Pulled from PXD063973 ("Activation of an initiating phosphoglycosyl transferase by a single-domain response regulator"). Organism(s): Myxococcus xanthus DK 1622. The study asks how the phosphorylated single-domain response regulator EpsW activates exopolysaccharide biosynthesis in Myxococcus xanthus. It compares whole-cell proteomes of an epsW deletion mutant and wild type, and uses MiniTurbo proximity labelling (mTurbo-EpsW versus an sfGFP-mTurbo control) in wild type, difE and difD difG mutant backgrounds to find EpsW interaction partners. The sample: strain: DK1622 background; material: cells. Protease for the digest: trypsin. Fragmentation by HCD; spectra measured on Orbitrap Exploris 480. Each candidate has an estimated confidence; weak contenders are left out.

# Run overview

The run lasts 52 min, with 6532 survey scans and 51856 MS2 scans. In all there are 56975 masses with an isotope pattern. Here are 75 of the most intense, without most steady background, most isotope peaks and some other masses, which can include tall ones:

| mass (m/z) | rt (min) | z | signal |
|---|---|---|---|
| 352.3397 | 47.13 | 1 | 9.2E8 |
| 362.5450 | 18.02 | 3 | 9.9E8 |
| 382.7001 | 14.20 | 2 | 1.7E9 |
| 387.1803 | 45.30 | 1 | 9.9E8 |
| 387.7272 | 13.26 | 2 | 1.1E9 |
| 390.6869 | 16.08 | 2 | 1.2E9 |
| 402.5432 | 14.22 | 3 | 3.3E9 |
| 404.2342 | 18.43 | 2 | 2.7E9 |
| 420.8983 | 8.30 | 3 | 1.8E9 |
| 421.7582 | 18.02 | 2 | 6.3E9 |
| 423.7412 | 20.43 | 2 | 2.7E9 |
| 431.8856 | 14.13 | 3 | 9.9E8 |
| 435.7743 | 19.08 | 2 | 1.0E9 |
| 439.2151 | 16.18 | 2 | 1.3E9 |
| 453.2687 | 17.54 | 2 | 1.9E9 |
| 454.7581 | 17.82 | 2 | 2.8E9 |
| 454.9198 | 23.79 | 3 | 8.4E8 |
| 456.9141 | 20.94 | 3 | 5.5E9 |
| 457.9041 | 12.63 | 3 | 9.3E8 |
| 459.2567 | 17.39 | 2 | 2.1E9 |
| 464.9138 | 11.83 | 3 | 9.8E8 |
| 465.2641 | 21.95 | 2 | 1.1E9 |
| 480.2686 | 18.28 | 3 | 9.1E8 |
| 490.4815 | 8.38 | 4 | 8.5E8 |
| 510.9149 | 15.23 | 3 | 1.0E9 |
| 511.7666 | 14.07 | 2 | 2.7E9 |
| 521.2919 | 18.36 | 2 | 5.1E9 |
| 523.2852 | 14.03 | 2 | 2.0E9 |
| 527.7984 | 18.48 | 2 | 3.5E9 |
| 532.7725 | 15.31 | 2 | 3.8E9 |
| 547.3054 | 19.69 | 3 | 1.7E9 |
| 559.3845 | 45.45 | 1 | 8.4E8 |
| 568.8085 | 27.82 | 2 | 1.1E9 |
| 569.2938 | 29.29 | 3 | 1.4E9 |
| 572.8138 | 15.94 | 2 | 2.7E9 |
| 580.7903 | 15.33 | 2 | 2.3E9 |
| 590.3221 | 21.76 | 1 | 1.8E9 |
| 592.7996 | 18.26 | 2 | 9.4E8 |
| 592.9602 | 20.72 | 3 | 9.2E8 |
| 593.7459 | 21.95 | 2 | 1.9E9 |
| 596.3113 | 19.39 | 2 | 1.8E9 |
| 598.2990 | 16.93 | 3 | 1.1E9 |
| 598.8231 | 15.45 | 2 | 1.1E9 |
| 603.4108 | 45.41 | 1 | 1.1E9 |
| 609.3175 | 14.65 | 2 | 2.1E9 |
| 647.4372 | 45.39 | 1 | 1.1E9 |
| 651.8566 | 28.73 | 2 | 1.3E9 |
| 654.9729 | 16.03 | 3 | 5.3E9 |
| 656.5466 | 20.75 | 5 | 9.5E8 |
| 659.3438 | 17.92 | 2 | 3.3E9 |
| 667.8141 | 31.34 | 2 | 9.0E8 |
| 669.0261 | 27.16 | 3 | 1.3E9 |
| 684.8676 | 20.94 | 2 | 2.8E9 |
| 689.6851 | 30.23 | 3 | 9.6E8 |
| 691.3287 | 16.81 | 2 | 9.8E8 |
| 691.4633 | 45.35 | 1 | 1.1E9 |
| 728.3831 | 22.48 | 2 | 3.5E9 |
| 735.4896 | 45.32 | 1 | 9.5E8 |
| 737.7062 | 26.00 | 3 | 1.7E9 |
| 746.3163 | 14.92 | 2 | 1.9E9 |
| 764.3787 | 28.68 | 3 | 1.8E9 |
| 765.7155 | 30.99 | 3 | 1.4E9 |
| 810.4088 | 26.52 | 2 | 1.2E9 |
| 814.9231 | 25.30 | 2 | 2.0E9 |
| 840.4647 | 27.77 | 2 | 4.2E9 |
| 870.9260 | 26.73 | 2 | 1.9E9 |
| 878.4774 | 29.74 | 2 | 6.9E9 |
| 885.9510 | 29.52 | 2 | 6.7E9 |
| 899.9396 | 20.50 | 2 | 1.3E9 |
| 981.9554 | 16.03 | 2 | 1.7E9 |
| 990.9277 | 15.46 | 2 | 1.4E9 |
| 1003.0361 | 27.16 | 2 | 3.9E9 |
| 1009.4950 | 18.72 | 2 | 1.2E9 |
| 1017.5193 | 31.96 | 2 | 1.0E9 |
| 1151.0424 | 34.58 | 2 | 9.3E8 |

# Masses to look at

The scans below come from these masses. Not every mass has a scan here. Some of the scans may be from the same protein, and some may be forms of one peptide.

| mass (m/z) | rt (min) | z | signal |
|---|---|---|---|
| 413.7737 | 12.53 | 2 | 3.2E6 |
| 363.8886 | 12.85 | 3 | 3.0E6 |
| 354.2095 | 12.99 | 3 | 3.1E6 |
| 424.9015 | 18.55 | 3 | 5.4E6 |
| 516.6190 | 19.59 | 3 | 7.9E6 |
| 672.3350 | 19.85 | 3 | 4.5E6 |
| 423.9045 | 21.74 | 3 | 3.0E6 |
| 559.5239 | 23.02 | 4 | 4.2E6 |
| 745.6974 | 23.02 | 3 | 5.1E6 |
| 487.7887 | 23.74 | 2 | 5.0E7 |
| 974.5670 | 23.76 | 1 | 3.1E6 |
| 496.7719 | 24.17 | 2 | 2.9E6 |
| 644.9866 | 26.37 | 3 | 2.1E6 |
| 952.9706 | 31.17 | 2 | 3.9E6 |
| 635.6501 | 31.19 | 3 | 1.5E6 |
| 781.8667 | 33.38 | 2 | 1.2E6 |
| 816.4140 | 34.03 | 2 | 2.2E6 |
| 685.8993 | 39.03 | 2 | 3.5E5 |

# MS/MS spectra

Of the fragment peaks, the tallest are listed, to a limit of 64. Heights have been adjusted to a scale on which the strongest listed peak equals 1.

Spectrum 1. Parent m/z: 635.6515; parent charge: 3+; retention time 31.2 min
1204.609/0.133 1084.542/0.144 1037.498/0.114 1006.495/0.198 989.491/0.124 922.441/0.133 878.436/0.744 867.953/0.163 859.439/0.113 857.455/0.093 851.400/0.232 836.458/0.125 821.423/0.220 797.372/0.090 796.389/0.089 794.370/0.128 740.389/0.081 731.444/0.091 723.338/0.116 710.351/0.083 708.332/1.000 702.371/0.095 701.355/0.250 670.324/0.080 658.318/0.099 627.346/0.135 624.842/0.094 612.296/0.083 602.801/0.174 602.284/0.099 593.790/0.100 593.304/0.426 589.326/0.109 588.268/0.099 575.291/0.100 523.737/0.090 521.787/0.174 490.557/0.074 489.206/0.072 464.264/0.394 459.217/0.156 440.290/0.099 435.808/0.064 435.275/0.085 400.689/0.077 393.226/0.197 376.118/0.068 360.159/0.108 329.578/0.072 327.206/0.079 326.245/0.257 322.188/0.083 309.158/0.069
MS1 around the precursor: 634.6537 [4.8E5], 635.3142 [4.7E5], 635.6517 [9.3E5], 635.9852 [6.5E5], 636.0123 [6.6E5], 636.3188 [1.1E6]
Proposed sequence: VLLMDEPTQGLDEAAFR (confident)
From: Daunorubicin resistance ABC transporter, ATP-binding subunit (MXAN_5317, Q1D1K5)
Fragment ions: [(322.188, "y2"), (326.245, "b3"), (360.159, "int LMD"), (376.118, "int MDE"), (393.226, "y3"), (464.264, "y4"), (489.206, "int LMDE"), (575.291, "y5-H2O"), (593.304, "y5"), (593.790, "y11-H2O 2+"), (602.801, "y11 2+"), (612.296, "int PTQGLD"), (658.318, "y12-H2O 2+"), (701.355, "b6"), (708.332, "y6"), (821.423, "y7"), (878.436, "y8"), (1006.495, "y9"), (1084.542, "b10"), (1204.609, "y11")]

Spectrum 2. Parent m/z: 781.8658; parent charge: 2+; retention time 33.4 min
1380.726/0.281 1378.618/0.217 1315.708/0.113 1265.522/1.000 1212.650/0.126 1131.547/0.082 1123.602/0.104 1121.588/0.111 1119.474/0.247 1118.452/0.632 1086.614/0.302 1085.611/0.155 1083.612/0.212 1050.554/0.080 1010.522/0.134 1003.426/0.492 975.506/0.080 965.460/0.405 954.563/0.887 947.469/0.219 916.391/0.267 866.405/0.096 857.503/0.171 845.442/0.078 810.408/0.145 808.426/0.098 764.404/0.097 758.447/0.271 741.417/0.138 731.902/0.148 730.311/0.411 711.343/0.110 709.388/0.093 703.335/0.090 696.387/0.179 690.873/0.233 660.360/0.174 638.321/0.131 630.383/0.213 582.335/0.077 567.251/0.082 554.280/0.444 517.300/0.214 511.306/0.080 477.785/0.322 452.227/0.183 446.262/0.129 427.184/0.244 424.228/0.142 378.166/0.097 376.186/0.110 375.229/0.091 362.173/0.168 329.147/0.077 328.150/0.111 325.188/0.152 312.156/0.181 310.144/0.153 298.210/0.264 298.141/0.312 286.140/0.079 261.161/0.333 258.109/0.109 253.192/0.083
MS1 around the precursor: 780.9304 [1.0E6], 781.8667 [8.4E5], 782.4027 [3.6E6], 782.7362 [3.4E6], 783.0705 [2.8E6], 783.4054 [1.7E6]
Proposed sequence: ALIFDSWYDNYR (confident)
From: Elongation factor 4 (lepA, Q1D6M1)
Fragment ions: [(298.210, "b3"), (376.186, "int IFD"), (452.227, "y3"), (567.251, "y4"), (730.311, "y5"), (916.391, "y6"), (1003.426, "y7"), (1118.452, "y8"), (1265.522, "y9"), (1378.618, "y10")]
Looks chimeric with: FLYVDPTEPAEEPVQLAAEVK/3 at m/z 782.40, with b2 261.161, y4 446.262, y5 517.300, y6 630.383, b5 638.321, y8 857.503, y9 954.563, b8 965.460, y11 1212.650, y13 1380.726

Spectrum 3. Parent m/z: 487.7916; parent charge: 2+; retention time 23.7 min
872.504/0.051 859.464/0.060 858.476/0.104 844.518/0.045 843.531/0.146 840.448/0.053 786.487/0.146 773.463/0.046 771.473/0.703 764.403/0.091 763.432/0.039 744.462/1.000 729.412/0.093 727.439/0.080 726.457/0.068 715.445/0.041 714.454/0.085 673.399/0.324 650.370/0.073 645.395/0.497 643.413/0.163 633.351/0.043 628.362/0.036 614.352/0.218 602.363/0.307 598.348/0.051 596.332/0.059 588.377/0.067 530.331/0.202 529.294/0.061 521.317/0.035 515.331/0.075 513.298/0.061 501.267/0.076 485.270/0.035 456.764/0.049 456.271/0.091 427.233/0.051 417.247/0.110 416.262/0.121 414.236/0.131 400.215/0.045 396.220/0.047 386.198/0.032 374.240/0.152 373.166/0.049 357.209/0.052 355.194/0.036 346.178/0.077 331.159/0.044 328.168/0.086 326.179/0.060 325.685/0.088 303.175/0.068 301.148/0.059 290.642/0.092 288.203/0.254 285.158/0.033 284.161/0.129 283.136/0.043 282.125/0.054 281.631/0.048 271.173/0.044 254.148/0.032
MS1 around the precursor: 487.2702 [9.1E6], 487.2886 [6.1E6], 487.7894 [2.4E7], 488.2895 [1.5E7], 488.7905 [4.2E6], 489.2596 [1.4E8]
Proposed sequence: TTGALLELR at M+1 (fairly confident)
From: Pentapeptide repeat protein (MXAN_5913, Q1CZX3)
Fragment ions: [(271.173, "y2-NH3"), (288.203, "y2"), (331.159, "b4"), (400.215, "y3-NH3"), (417.247, "y3"), (513.298, "y4-NH3"), (530.331, "y4"), (643.413, "y5"), (714.454, "y6"), (771.473, "y7")]

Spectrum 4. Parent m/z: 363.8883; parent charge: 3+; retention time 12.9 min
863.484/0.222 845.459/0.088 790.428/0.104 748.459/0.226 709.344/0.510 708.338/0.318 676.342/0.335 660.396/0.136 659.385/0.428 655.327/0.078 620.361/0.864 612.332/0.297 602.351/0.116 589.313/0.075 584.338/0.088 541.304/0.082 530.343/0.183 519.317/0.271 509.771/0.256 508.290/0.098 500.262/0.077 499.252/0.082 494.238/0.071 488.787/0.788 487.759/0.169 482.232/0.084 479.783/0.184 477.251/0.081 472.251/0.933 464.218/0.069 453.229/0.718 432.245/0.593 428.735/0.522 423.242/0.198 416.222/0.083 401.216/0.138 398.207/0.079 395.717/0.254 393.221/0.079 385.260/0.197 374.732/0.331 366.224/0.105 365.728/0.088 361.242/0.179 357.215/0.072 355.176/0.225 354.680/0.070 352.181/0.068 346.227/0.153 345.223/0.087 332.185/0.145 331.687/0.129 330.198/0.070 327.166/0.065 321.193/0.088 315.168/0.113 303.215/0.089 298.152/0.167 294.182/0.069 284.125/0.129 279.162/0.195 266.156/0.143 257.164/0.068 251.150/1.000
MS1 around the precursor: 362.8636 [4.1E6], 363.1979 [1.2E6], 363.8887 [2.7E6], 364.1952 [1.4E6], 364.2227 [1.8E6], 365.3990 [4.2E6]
Proposed sequence: LLDKTGTLTK (confident)
From: Elongation factor 4 (lepA, Q1D6M1)
Fragment ions: [(357.215, "int LDK"), (361.242, "y3"), (365.728, "y7-H2O 2+"), (374.732, "y7 2+"), (423.242, "y8-H2O 2+"), (432.245, "y8 2+"), (479.783, "y9-H2O 2+"), (488.787, "y9 2+"), (519.317, "y5"), (602.351, "y6-H2O"), (620.361, "y6"), (748.459, "y7"), (863.484, "y8")]

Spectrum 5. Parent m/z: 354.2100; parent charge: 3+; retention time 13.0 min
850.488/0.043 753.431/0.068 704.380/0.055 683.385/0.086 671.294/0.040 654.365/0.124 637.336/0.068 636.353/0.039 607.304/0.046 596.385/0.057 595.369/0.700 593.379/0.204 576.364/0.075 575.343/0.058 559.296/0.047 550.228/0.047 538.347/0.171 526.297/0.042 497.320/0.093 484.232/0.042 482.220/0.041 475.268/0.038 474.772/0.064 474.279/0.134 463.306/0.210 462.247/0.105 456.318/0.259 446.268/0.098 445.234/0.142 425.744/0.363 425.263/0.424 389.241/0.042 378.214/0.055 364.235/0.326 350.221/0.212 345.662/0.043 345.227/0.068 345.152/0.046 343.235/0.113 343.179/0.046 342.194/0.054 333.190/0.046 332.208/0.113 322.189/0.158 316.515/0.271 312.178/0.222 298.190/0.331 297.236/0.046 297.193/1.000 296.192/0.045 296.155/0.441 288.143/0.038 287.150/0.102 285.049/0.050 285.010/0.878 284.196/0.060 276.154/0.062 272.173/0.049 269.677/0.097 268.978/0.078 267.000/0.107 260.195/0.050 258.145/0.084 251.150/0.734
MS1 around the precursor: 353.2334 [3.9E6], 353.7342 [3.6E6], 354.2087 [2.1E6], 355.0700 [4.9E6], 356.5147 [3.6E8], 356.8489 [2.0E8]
Proposed sequence: LPPVQHIEK (fairly confident)
From: Elongation factor 4 (lepA, Q1D6M1)
Fragment ions: [(258.145, "y2-H2O"), (276.154, "y2"), (316.515, "y8 3+"), (389.241, "y3"), (425.744, "y7 2+"), (474.279, "y8 2+"), (526.297, "y4"), (636.353, "y5-H2O"), (637.336, "y5-NH3"), (654.365, "y5"), (753.431, "y6"), (850.488, "y7")]

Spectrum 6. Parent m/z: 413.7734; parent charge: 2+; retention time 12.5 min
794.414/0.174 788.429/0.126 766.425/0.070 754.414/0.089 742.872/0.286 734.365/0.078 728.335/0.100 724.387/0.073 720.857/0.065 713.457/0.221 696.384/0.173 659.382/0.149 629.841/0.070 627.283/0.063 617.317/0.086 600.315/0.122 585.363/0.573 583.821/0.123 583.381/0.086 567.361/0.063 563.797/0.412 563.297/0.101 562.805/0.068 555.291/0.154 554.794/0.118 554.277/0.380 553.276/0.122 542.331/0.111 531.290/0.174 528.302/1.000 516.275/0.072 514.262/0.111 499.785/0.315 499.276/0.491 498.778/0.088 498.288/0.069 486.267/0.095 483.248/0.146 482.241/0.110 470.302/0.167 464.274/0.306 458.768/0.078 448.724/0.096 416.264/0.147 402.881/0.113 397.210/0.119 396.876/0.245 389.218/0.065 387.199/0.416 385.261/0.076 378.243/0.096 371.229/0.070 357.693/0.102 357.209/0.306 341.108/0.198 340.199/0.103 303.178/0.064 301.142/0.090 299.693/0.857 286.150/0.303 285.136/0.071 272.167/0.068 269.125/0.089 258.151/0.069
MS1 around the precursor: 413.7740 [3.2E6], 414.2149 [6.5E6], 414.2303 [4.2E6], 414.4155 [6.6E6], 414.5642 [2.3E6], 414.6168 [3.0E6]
Proposed sequence: LKEVIPK (fairly confident)
From: Elongation factor 4 (lepA, Q1D6M1)
Fragment ions: [(371.229, "b3"), (470.302, "b4"), (583.381, "b5"), (585.363, "y5"), (713.457, "y6")]

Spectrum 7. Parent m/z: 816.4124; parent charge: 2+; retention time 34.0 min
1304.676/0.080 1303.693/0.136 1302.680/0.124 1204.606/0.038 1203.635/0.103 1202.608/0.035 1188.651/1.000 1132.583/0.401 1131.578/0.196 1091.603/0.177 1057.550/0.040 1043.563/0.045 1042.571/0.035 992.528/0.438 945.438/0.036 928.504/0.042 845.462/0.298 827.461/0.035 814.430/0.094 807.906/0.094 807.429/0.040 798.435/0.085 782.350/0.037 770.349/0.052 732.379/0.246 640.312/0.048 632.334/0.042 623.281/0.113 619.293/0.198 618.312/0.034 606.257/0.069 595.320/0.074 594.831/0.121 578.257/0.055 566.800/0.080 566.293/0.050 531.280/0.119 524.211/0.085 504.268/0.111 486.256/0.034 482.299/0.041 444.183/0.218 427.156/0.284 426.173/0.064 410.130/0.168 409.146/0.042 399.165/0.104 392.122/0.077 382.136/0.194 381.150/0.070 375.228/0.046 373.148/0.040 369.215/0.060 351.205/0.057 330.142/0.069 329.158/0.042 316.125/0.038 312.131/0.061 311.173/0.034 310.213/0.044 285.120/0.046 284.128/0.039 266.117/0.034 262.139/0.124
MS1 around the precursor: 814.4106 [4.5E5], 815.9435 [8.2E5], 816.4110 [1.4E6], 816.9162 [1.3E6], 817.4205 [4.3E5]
Proposed sequence: AGSNNPVFLLDEIDK (fairly confident)
From: Lon protease 1 (lon1, P36773)
Fragment ions: [(262.139, "y2"), (311.173, "int NPV"), (312.131, "b4-H2O"), (316.125, "int SNN"), (330.142, "b4"), (373.148, "int GSNN"), (375.228, "y3"), (426.173, "b5-H2O"), (427.156, "b5-NH3"), (444.183, "b5"), (486.256, "y4-H2O"), (504.268, "y4"), (524.211, "b6-NH3"), (594.831, "y10 2+"), (619.293, "y5"), (623.281, "b7-NH3"), (640.312, "b7"), (732.379, "y6"), (770.349, "b8-NH3"), (807.906, "p-NH3 2+"), (827.461, "y7-H2O"), (845.462, "y7"), (992.528, "y8"), (1091.603, "y9"), (1188.651, "y10"), (1302.680, "y11"), (1303.693, "y11 isotope")]

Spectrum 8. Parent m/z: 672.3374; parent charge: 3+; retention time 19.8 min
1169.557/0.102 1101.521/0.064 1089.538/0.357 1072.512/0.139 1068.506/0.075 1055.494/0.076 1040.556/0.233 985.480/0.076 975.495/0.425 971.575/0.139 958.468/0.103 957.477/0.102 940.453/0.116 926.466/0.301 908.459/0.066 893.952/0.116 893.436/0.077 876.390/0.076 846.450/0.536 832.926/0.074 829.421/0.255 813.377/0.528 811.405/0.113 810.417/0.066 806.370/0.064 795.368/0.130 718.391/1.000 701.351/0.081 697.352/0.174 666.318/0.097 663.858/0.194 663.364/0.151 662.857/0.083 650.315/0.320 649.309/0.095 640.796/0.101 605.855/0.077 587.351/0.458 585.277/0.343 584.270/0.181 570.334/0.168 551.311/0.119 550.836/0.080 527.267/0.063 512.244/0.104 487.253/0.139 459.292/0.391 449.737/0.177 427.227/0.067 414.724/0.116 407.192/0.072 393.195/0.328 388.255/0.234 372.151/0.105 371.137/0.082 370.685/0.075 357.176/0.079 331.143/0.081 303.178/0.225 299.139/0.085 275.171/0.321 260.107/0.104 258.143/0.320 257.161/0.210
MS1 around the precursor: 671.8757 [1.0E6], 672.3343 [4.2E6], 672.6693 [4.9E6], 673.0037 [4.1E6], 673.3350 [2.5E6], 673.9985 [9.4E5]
Proposed sequence: TQKEYYLNEQMQAIQK (confident)
From: Lon protease 1 (lon1, P36773)
Fragment ions: [(257.161, "y2-H2O"), (258.143, "y2-NH3"), (260.107, "int QM"), (275.171, "y2"), (331.143, "int MQA"), (357.176, "int LNE"), (372.151, "int NEQ"), (388.255, "y3"), (407.192, "b6 2+"), (459.292, "y4"), (487.253, "b4"), (512.244, "b8-NH3 2+"), (584.270, "int KEYY"), (585.277, "b9 2+"), (587.351, "y5"), (640.796, "b10-NH3 2+"), (649.309, "b10 2+"), (650.315, "b5"), (718.391, "y6"), (795.368, "b6-H2O"), (813.377, "b6"), (829.421, "y7-NH3"), (846.450, "y7"), (908.459, "b7-H2O"), (926.466, "b7"), (957.477, "y15 2+"), (958.468, "y8-NH3"), (975.495, "y8"), (1072.512, "y9-NH3"), (1089.538, "y9"), (1169.557, "b9")]

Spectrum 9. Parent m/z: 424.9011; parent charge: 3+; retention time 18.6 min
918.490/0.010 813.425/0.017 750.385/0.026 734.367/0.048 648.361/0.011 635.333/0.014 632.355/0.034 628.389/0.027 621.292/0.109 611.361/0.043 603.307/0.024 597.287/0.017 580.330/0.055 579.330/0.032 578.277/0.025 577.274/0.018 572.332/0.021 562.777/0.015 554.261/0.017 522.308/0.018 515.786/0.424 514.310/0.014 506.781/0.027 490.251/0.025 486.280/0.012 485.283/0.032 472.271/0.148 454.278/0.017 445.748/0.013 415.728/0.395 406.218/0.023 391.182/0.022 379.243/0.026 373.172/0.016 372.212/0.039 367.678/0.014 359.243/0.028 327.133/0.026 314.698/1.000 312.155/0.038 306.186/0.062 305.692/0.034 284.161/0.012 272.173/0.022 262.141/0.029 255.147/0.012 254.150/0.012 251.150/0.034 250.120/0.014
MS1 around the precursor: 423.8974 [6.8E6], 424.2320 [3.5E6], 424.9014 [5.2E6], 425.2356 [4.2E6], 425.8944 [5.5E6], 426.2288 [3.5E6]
Proposed sequence: ELSLSDPSLRR (confident)
From: Daunorubicin resistance ABC transporter, ATP-binding subunit (MXAN_5317, Q1D1K5)
Fragment ions: [(305.692, "y5-H2O 2+"), (306.186, "y5-NH3 2+"), (312.155, "b3-H2O"), (314.698, "y5 2+"), (372.212, "y6 2+"), (415.728, "y7 2+"), (454.278, "int PSLR"), (472.271, "y8 2+"), (506.781, "y9-H2O 2+"), (514.310, "y4-NH3"), (515.786, "y9 2+"), (572.332, "y10 2+"), (611.361, "y5-NH3"), (628.389, "y5"), (813.425, "y7-NH3")]
Looks chimeric with: LHPNDLGYIAR/3 at m/z 423.56, with b2 251.150, y3 359.243, y4 522.308, b5 577.274, y5 579.330

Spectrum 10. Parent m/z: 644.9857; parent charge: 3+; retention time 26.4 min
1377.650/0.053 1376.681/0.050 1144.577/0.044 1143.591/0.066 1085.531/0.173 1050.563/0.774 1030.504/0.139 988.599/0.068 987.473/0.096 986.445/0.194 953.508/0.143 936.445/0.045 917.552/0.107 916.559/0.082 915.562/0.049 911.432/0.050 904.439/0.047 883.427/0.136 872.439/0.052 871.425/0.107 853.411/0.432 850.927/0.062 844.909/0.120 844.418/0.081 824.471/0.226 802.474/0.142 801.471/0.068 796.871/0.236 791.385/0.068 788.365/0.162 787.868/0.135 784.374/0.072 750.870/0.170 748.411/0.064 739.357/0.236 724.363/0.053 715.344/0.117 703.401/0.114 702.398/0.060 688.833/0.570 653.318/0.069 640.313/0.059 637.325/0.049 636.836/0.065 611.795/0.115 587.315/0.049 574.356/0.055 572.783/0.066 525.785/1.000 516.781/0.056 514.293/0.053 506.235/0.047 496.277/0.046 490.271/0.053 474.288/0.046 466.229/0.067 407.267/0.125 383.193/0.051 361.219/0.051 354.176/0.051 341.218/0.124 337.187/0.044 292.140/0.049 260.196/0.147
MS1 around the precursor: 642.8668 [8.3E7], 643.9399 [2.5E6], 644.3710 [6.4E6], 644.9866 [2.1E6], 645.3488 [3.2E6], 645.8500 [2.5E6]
Proposed sequence: NLIDTPGHVDFAYEVSR (confident)
From: Elongation factor 4 (lepA, Q1D6M1)
Fragment ions: [(292.140, "int PGH"), (341.218, "b3"), (354.176, "y6-NH3 2+"), (361.219, "y3"), (506.235, "int PGHVD"), (611.795, "y10 2+"), (637.325, "b6-NH3"), (640.313, "y11 2+"), (653.318, "y5"), (688.833, "y12 2+"), (724.363, "y6"), (739.357, "y13 2+"), (787.868, "y14-H2O 2+"), (788.365, "y14-NH3 2+"), (796.871, "y14 2+"), (844.418, "y15-H2O 2+"), (844.909, "y15-NH3 2+"), (853.411, "y15 2+"), (871.425, "y7"), (986.445, "y8"), (1085.531, "y9")]

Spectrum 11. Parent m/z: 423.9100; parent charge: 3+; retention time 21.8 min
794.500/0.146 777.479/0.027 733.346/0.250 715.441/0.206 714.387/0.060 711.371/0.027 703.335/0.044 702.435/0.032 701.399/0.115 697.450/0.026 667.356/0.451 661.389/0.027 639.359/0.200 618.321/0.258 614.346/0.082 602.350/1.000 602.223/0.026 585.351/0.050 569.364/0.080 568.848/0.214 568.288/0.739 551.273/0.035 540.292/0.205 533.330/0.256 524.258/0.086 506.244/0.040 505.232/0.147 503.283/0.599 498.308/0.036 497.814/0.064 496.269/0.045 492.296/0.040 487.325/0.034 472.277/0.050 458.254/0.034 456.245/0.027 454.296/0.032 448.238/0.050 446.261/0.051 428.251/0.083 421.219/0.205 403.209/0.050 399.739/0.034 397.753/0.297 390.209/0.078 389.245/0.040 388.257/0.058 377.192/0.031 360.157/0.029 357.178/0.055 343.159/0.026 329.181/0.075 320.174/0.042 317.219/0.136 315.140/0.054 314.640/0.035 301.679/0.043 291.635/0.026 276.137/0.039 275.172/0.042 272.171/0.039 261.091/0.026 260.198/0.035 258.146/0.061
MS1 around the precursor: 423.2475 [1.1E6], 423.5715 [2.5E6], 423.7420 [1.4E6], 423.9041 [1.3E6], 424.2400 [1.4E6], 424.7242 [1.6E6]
Proposed sequence: RYTFVVGEGLK at M+1 (fairly confident)
From: thioredoxin-dependent peroxiredoxin (MXAN_6310, Q1CYT8)
Fragment ions: [(260.198, "y2"), (276.137, "b4-NH3 2+"), (301.679, "y6 2+"), (317.219, "y3"), (320.174, "b2"), (343.159, "int VGEG"), (357.178, "int GEGL"), (403.209, "b3-H2O"), (421.219, "b3"), (428.251, "y4-H2O"), (446.261, "y4"), (503.283, "y5"), (540.292, "a4"), (568.288, "b4"), (602.350, "y6"), (639.359, "a5"), (667.356, "b5")]

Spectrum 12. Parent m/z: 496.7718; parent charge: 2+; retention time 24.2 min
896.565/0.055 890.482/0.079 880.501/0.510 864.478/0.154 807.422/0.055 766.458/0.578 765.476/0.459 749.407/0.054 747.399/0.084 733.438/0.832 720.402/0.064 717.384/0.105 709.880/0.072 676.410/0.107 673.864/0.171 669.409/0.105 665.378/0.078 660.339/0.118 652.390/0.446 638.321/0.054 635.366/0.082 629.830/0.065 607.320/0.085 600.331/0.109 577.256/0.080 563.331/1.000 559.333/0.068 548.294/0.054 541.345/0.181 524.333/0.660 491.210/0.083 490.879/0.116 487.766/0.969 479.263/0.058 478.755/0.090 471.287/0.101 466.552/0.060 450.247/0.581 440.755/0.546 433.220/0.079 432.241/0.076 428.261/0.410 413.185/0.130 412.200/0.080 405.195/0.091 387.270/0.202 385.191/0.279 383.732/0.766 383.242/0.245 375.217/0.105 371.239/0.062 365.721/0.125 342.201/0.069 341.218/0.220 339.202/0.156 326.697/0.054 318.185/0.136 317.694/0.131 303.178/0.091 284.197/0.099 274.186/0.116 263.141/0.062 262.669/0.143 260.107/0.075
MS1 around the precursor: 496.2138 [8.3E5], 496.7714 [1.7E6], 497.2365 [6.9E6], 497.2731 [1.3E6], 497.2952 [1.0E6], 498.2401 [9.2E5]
Proposed sequence: QMGIIFQR (confident)
From: Daunorubicin resistance ABC transporter, ATP-binding subunit (MXAN_5317, Q1D1K5)
Fragment ions: [(260.107, "b2"), (284.197, "int GII"), (303.178, "y2"), (412.200, "b4-H2O"), (413.185, "b4-NH3"), (433.220, "y3-NH3"), (450.247, "y3"), (487.766, "p-H2O 2+"), (563.331, "y4"), (676.410, "y5"), (733.438, "y6"), (864.478, "y7")]

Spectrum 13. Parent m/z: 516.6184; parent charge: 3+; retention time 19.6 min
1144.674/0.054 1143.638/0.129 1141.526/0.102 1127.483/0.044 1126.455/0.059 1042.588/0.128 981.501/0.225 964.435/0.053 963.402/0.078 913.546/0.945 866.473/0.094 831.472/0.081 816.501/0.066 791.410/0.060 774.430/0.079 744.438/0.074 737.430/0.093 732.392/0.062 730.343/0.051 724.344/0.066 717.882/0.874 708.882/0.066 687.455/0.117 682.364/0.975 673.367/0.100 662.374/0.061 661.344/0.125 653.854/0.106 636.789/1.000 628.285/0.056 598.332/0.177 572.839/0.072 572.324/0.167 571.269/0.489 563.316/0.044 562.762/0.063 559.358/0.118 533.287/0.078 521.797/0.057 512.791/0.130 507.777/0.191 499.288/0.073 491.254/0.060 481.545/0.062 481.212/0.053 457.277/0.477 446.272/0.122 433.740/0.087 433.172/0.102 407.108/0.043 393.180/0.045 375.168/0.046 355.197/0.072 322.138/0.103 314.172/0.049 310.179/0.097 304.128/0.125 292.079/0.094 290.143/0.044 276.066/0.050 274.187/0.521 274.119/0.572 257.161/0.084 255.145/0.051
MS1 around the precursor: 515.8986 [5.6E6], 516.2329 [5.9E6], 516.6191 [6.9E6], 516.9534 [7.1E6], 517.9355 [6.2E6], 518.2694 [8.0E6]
Proposed sequence: IAGYTEPEKLSIAR (confident)
From: Lon protease 1 (lon1, P36773)
Fragment ions: [(304.128, "int GYT-H2O"), (322.138, "int GYT"), (355.197, "int PEK"), (393.180, "int AGYT"), (446.272, "y4"), (457.277, "y8 2+"), (512.791, "y9-H2O 2+"), (521.797, "y9 2+"), (559.358, "y5"), (563.316, "y10-H2O 2+"), (572.324, "y10 2+"), (653.854, "y11 2+"), (682.364, "y12 2+"), (687.455, "y6"), (708.882, "y13-H2O 2+"), (717.882, "y13 2+"), (774.430, "p 2+"), (816.501, "y7"), (913.546, "y8"), (1042.588, "y9"), (1143.638, "y10")]
Looks chimeric with: SWMC[Carbamidomethyl]DEGRLTYK/3 at m/z 515.90, with b2 274.119, y6 737.430, y7 866.473, y8 981.501, y9 1141.526

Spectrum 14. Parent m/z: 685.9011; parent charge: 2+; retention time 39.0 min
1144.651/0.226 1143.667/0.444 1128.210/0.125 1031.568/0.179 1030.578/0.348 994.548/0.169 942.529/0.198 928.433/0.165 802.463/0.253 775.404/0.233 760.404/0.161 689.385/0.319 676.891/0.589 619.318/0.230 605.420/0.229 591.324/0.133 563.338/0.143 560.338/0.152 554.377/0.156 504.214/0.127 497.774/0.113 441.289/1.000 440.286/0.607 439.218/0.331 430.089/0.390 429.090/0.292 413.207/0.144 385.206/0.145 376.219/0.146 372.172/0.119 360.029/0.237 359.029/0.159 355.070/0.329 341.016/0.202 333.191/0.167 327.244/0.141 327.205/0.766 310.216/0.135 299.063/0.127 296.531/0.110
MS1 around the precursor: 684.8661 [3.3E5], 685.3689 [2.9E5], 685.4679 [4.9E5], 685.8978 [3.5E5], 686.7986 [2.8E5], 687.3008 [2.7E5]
Proposed sequence: QVLDLLEALTQK (confident)
From: ABC transporter, ATP-binding protein (MXAN_6765, Q1CXJ0)
Fragment ions: [(376.219, "y3"), (439.218, "b4-NH3"), (560.338, "y5"), (563.338, "y10-H2O 2+"), (676.891, "p-H2O 2+"), (689.385, "y6"), (802.463, "y7"), (1030.578, "y9"), (1143.667, "y10")]

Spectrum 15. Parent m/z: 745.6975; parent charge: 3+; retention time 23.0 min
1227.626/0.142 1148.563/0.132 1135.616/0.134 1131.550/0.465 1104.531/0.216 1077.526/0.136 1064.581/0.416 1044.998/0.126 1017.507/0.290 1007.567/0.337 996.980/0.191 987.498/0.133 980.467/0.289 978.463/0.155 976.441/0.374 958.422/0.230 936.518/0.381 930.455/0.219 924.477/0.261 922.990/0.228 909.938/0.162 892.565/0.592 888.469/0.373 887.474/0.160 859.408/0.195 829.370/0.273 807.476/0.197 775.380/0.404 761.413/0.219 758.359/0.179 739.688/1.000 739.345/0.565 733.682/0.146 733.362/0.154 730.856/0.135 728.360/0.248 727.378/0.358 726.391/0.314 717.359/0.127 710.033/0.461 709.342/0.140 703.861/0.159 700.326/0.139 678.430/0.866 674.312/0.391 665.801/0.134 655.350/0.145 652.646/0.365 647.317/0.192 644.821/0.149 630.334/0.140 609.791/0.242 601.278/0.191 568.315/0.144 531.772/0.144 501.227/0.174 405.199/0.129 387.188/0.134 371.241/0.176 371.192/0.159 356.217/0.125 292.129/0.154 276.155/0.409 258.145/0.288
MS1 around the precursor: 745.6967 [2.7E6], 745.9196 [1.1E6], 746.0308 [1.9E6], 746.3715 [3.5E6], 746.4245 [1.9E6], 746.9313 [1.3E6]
Proposed sequence: ELGERDEFKNEIQEIEEK (confident)
From: Lon protease 1 (lon1, P36773)
Fragment ions: [(258.145, "y2-H2O"), (276.155, "y2"), (371.192, "int EIQ"), (387.188, "y3-H2O"), (405.199, "y3"), (601.278, "b10-NH3 2+"), (609.791, "b10 2+"), (630.334, "y10 2+"), (647.317, "y5"), (665.801, "b11-NH3 2+"), (674.312, "b11 2+"), (700.326, "b6"), (703.861, "y11 2+"), (730.856, "b12 2+"), (739.688, "p-H2O 3+"), (758.359, "y6-NH3"), (775.380, "y6"), (829.370, "b7"), (859.408, "b14 2+"), (888.469, "y7"), (958.422, "b8-H2O"), (976.441, "b8"), (980.467, "b16 2+"), (996.980, "y16 2+"), (1017.507, "y8"), (1044.998, "b17 2+"), (1104.531, "b9"), (1131.550, "y9")]

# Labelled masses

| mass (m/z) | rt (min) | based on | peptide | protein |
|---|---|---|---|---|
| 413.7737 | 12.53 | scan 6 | LKEVIPK | lepA |
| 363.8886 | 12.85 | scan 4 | LLDKTGTLTK | lepA |
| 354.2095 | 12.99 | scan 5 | LPPVQHIEK | lepA |
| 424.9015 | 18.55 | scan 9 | ELSLSDPSLRR | Daunorubicin resistance ABC transporter, ATP-binding subunit (Q1D1K5) |
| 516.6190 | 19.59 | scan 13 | IAGYTEPEKLSIAR | lon1 |
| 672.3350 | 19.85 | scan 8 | TQKEYYLNEQMQAIQK | lon1 |
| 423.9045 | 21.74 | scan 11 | RYTFVVGEGLK at M+1 | thioredoxin-dependent peroxiredoxin (Q1CYT8) |
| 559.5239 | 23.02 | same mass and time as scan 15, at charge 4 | ELGERDEFKNEIQEIEEK | lon1 |
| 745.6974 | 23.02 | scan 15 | ELGERDEFKNEIQEIEEK | lon1 |
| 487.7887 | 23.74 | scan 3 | TTGALLELR at M+1 | Pentapeptide repeat protein (Q1CZX3) |
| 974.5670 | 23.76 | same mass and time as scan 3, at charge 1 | TTGALLELR at M+1 | Pentapeptide repeat protein (Q1CZX3) |
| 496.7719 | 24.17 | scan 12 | QMGIIFQR | Daunorubicin resistance ABC transporter, ATP-binding subunit (Q1D1K5) |
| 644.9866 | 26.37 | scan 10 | NLIDTPGHVDFAYEVSR | lepA |
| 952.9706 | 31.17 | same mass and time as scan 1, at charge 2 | VLLMDEPTQGLDEAAFR | Daunorubicin resistance ABC transporter, ATP-binding subunit (Q1D1K5) |
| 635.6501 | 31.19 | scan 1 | VLLMDEPTQGLDEAAFR | Daunorubicin resistance ABC transporter, ATP-binding subunit (Q1D1K5) |
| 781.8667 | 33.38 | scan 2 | ALIFDSWYDNYR | lepA |
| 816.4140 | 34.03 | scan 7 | AGSNNPVFLLDEIDK | lon1 |
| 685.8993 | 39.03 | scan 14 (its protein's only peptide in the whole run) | QVLDLLEALTQK | ABC transporter, ATP-binding protein (Q1CXJ0) (rests on one peptide) |

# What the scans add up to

- Scans 1, 9 and 12: 3 peptides of Daunorubicin resistance ABC transporter, ATP-binding subunit (MXAN_5317, Q1D1K5). These scans cover residues 77-95 and 166-182 of its 330 residues.
- Scans 2, 4, 5, 6 and 10: 5 peptides of Elongation factor 4 (lepA, Q1D6M1). These scans cover residues 28-37, 78-94, 197-208, 394-402 and 522-528 of its 603 residues.
- Scans 7, 8, 13 and 15: 4 peptides of Lon protease 1 (lon1, P36773). These scans cover residues 236-269, 425-439 and 503-516 of its 817 residues.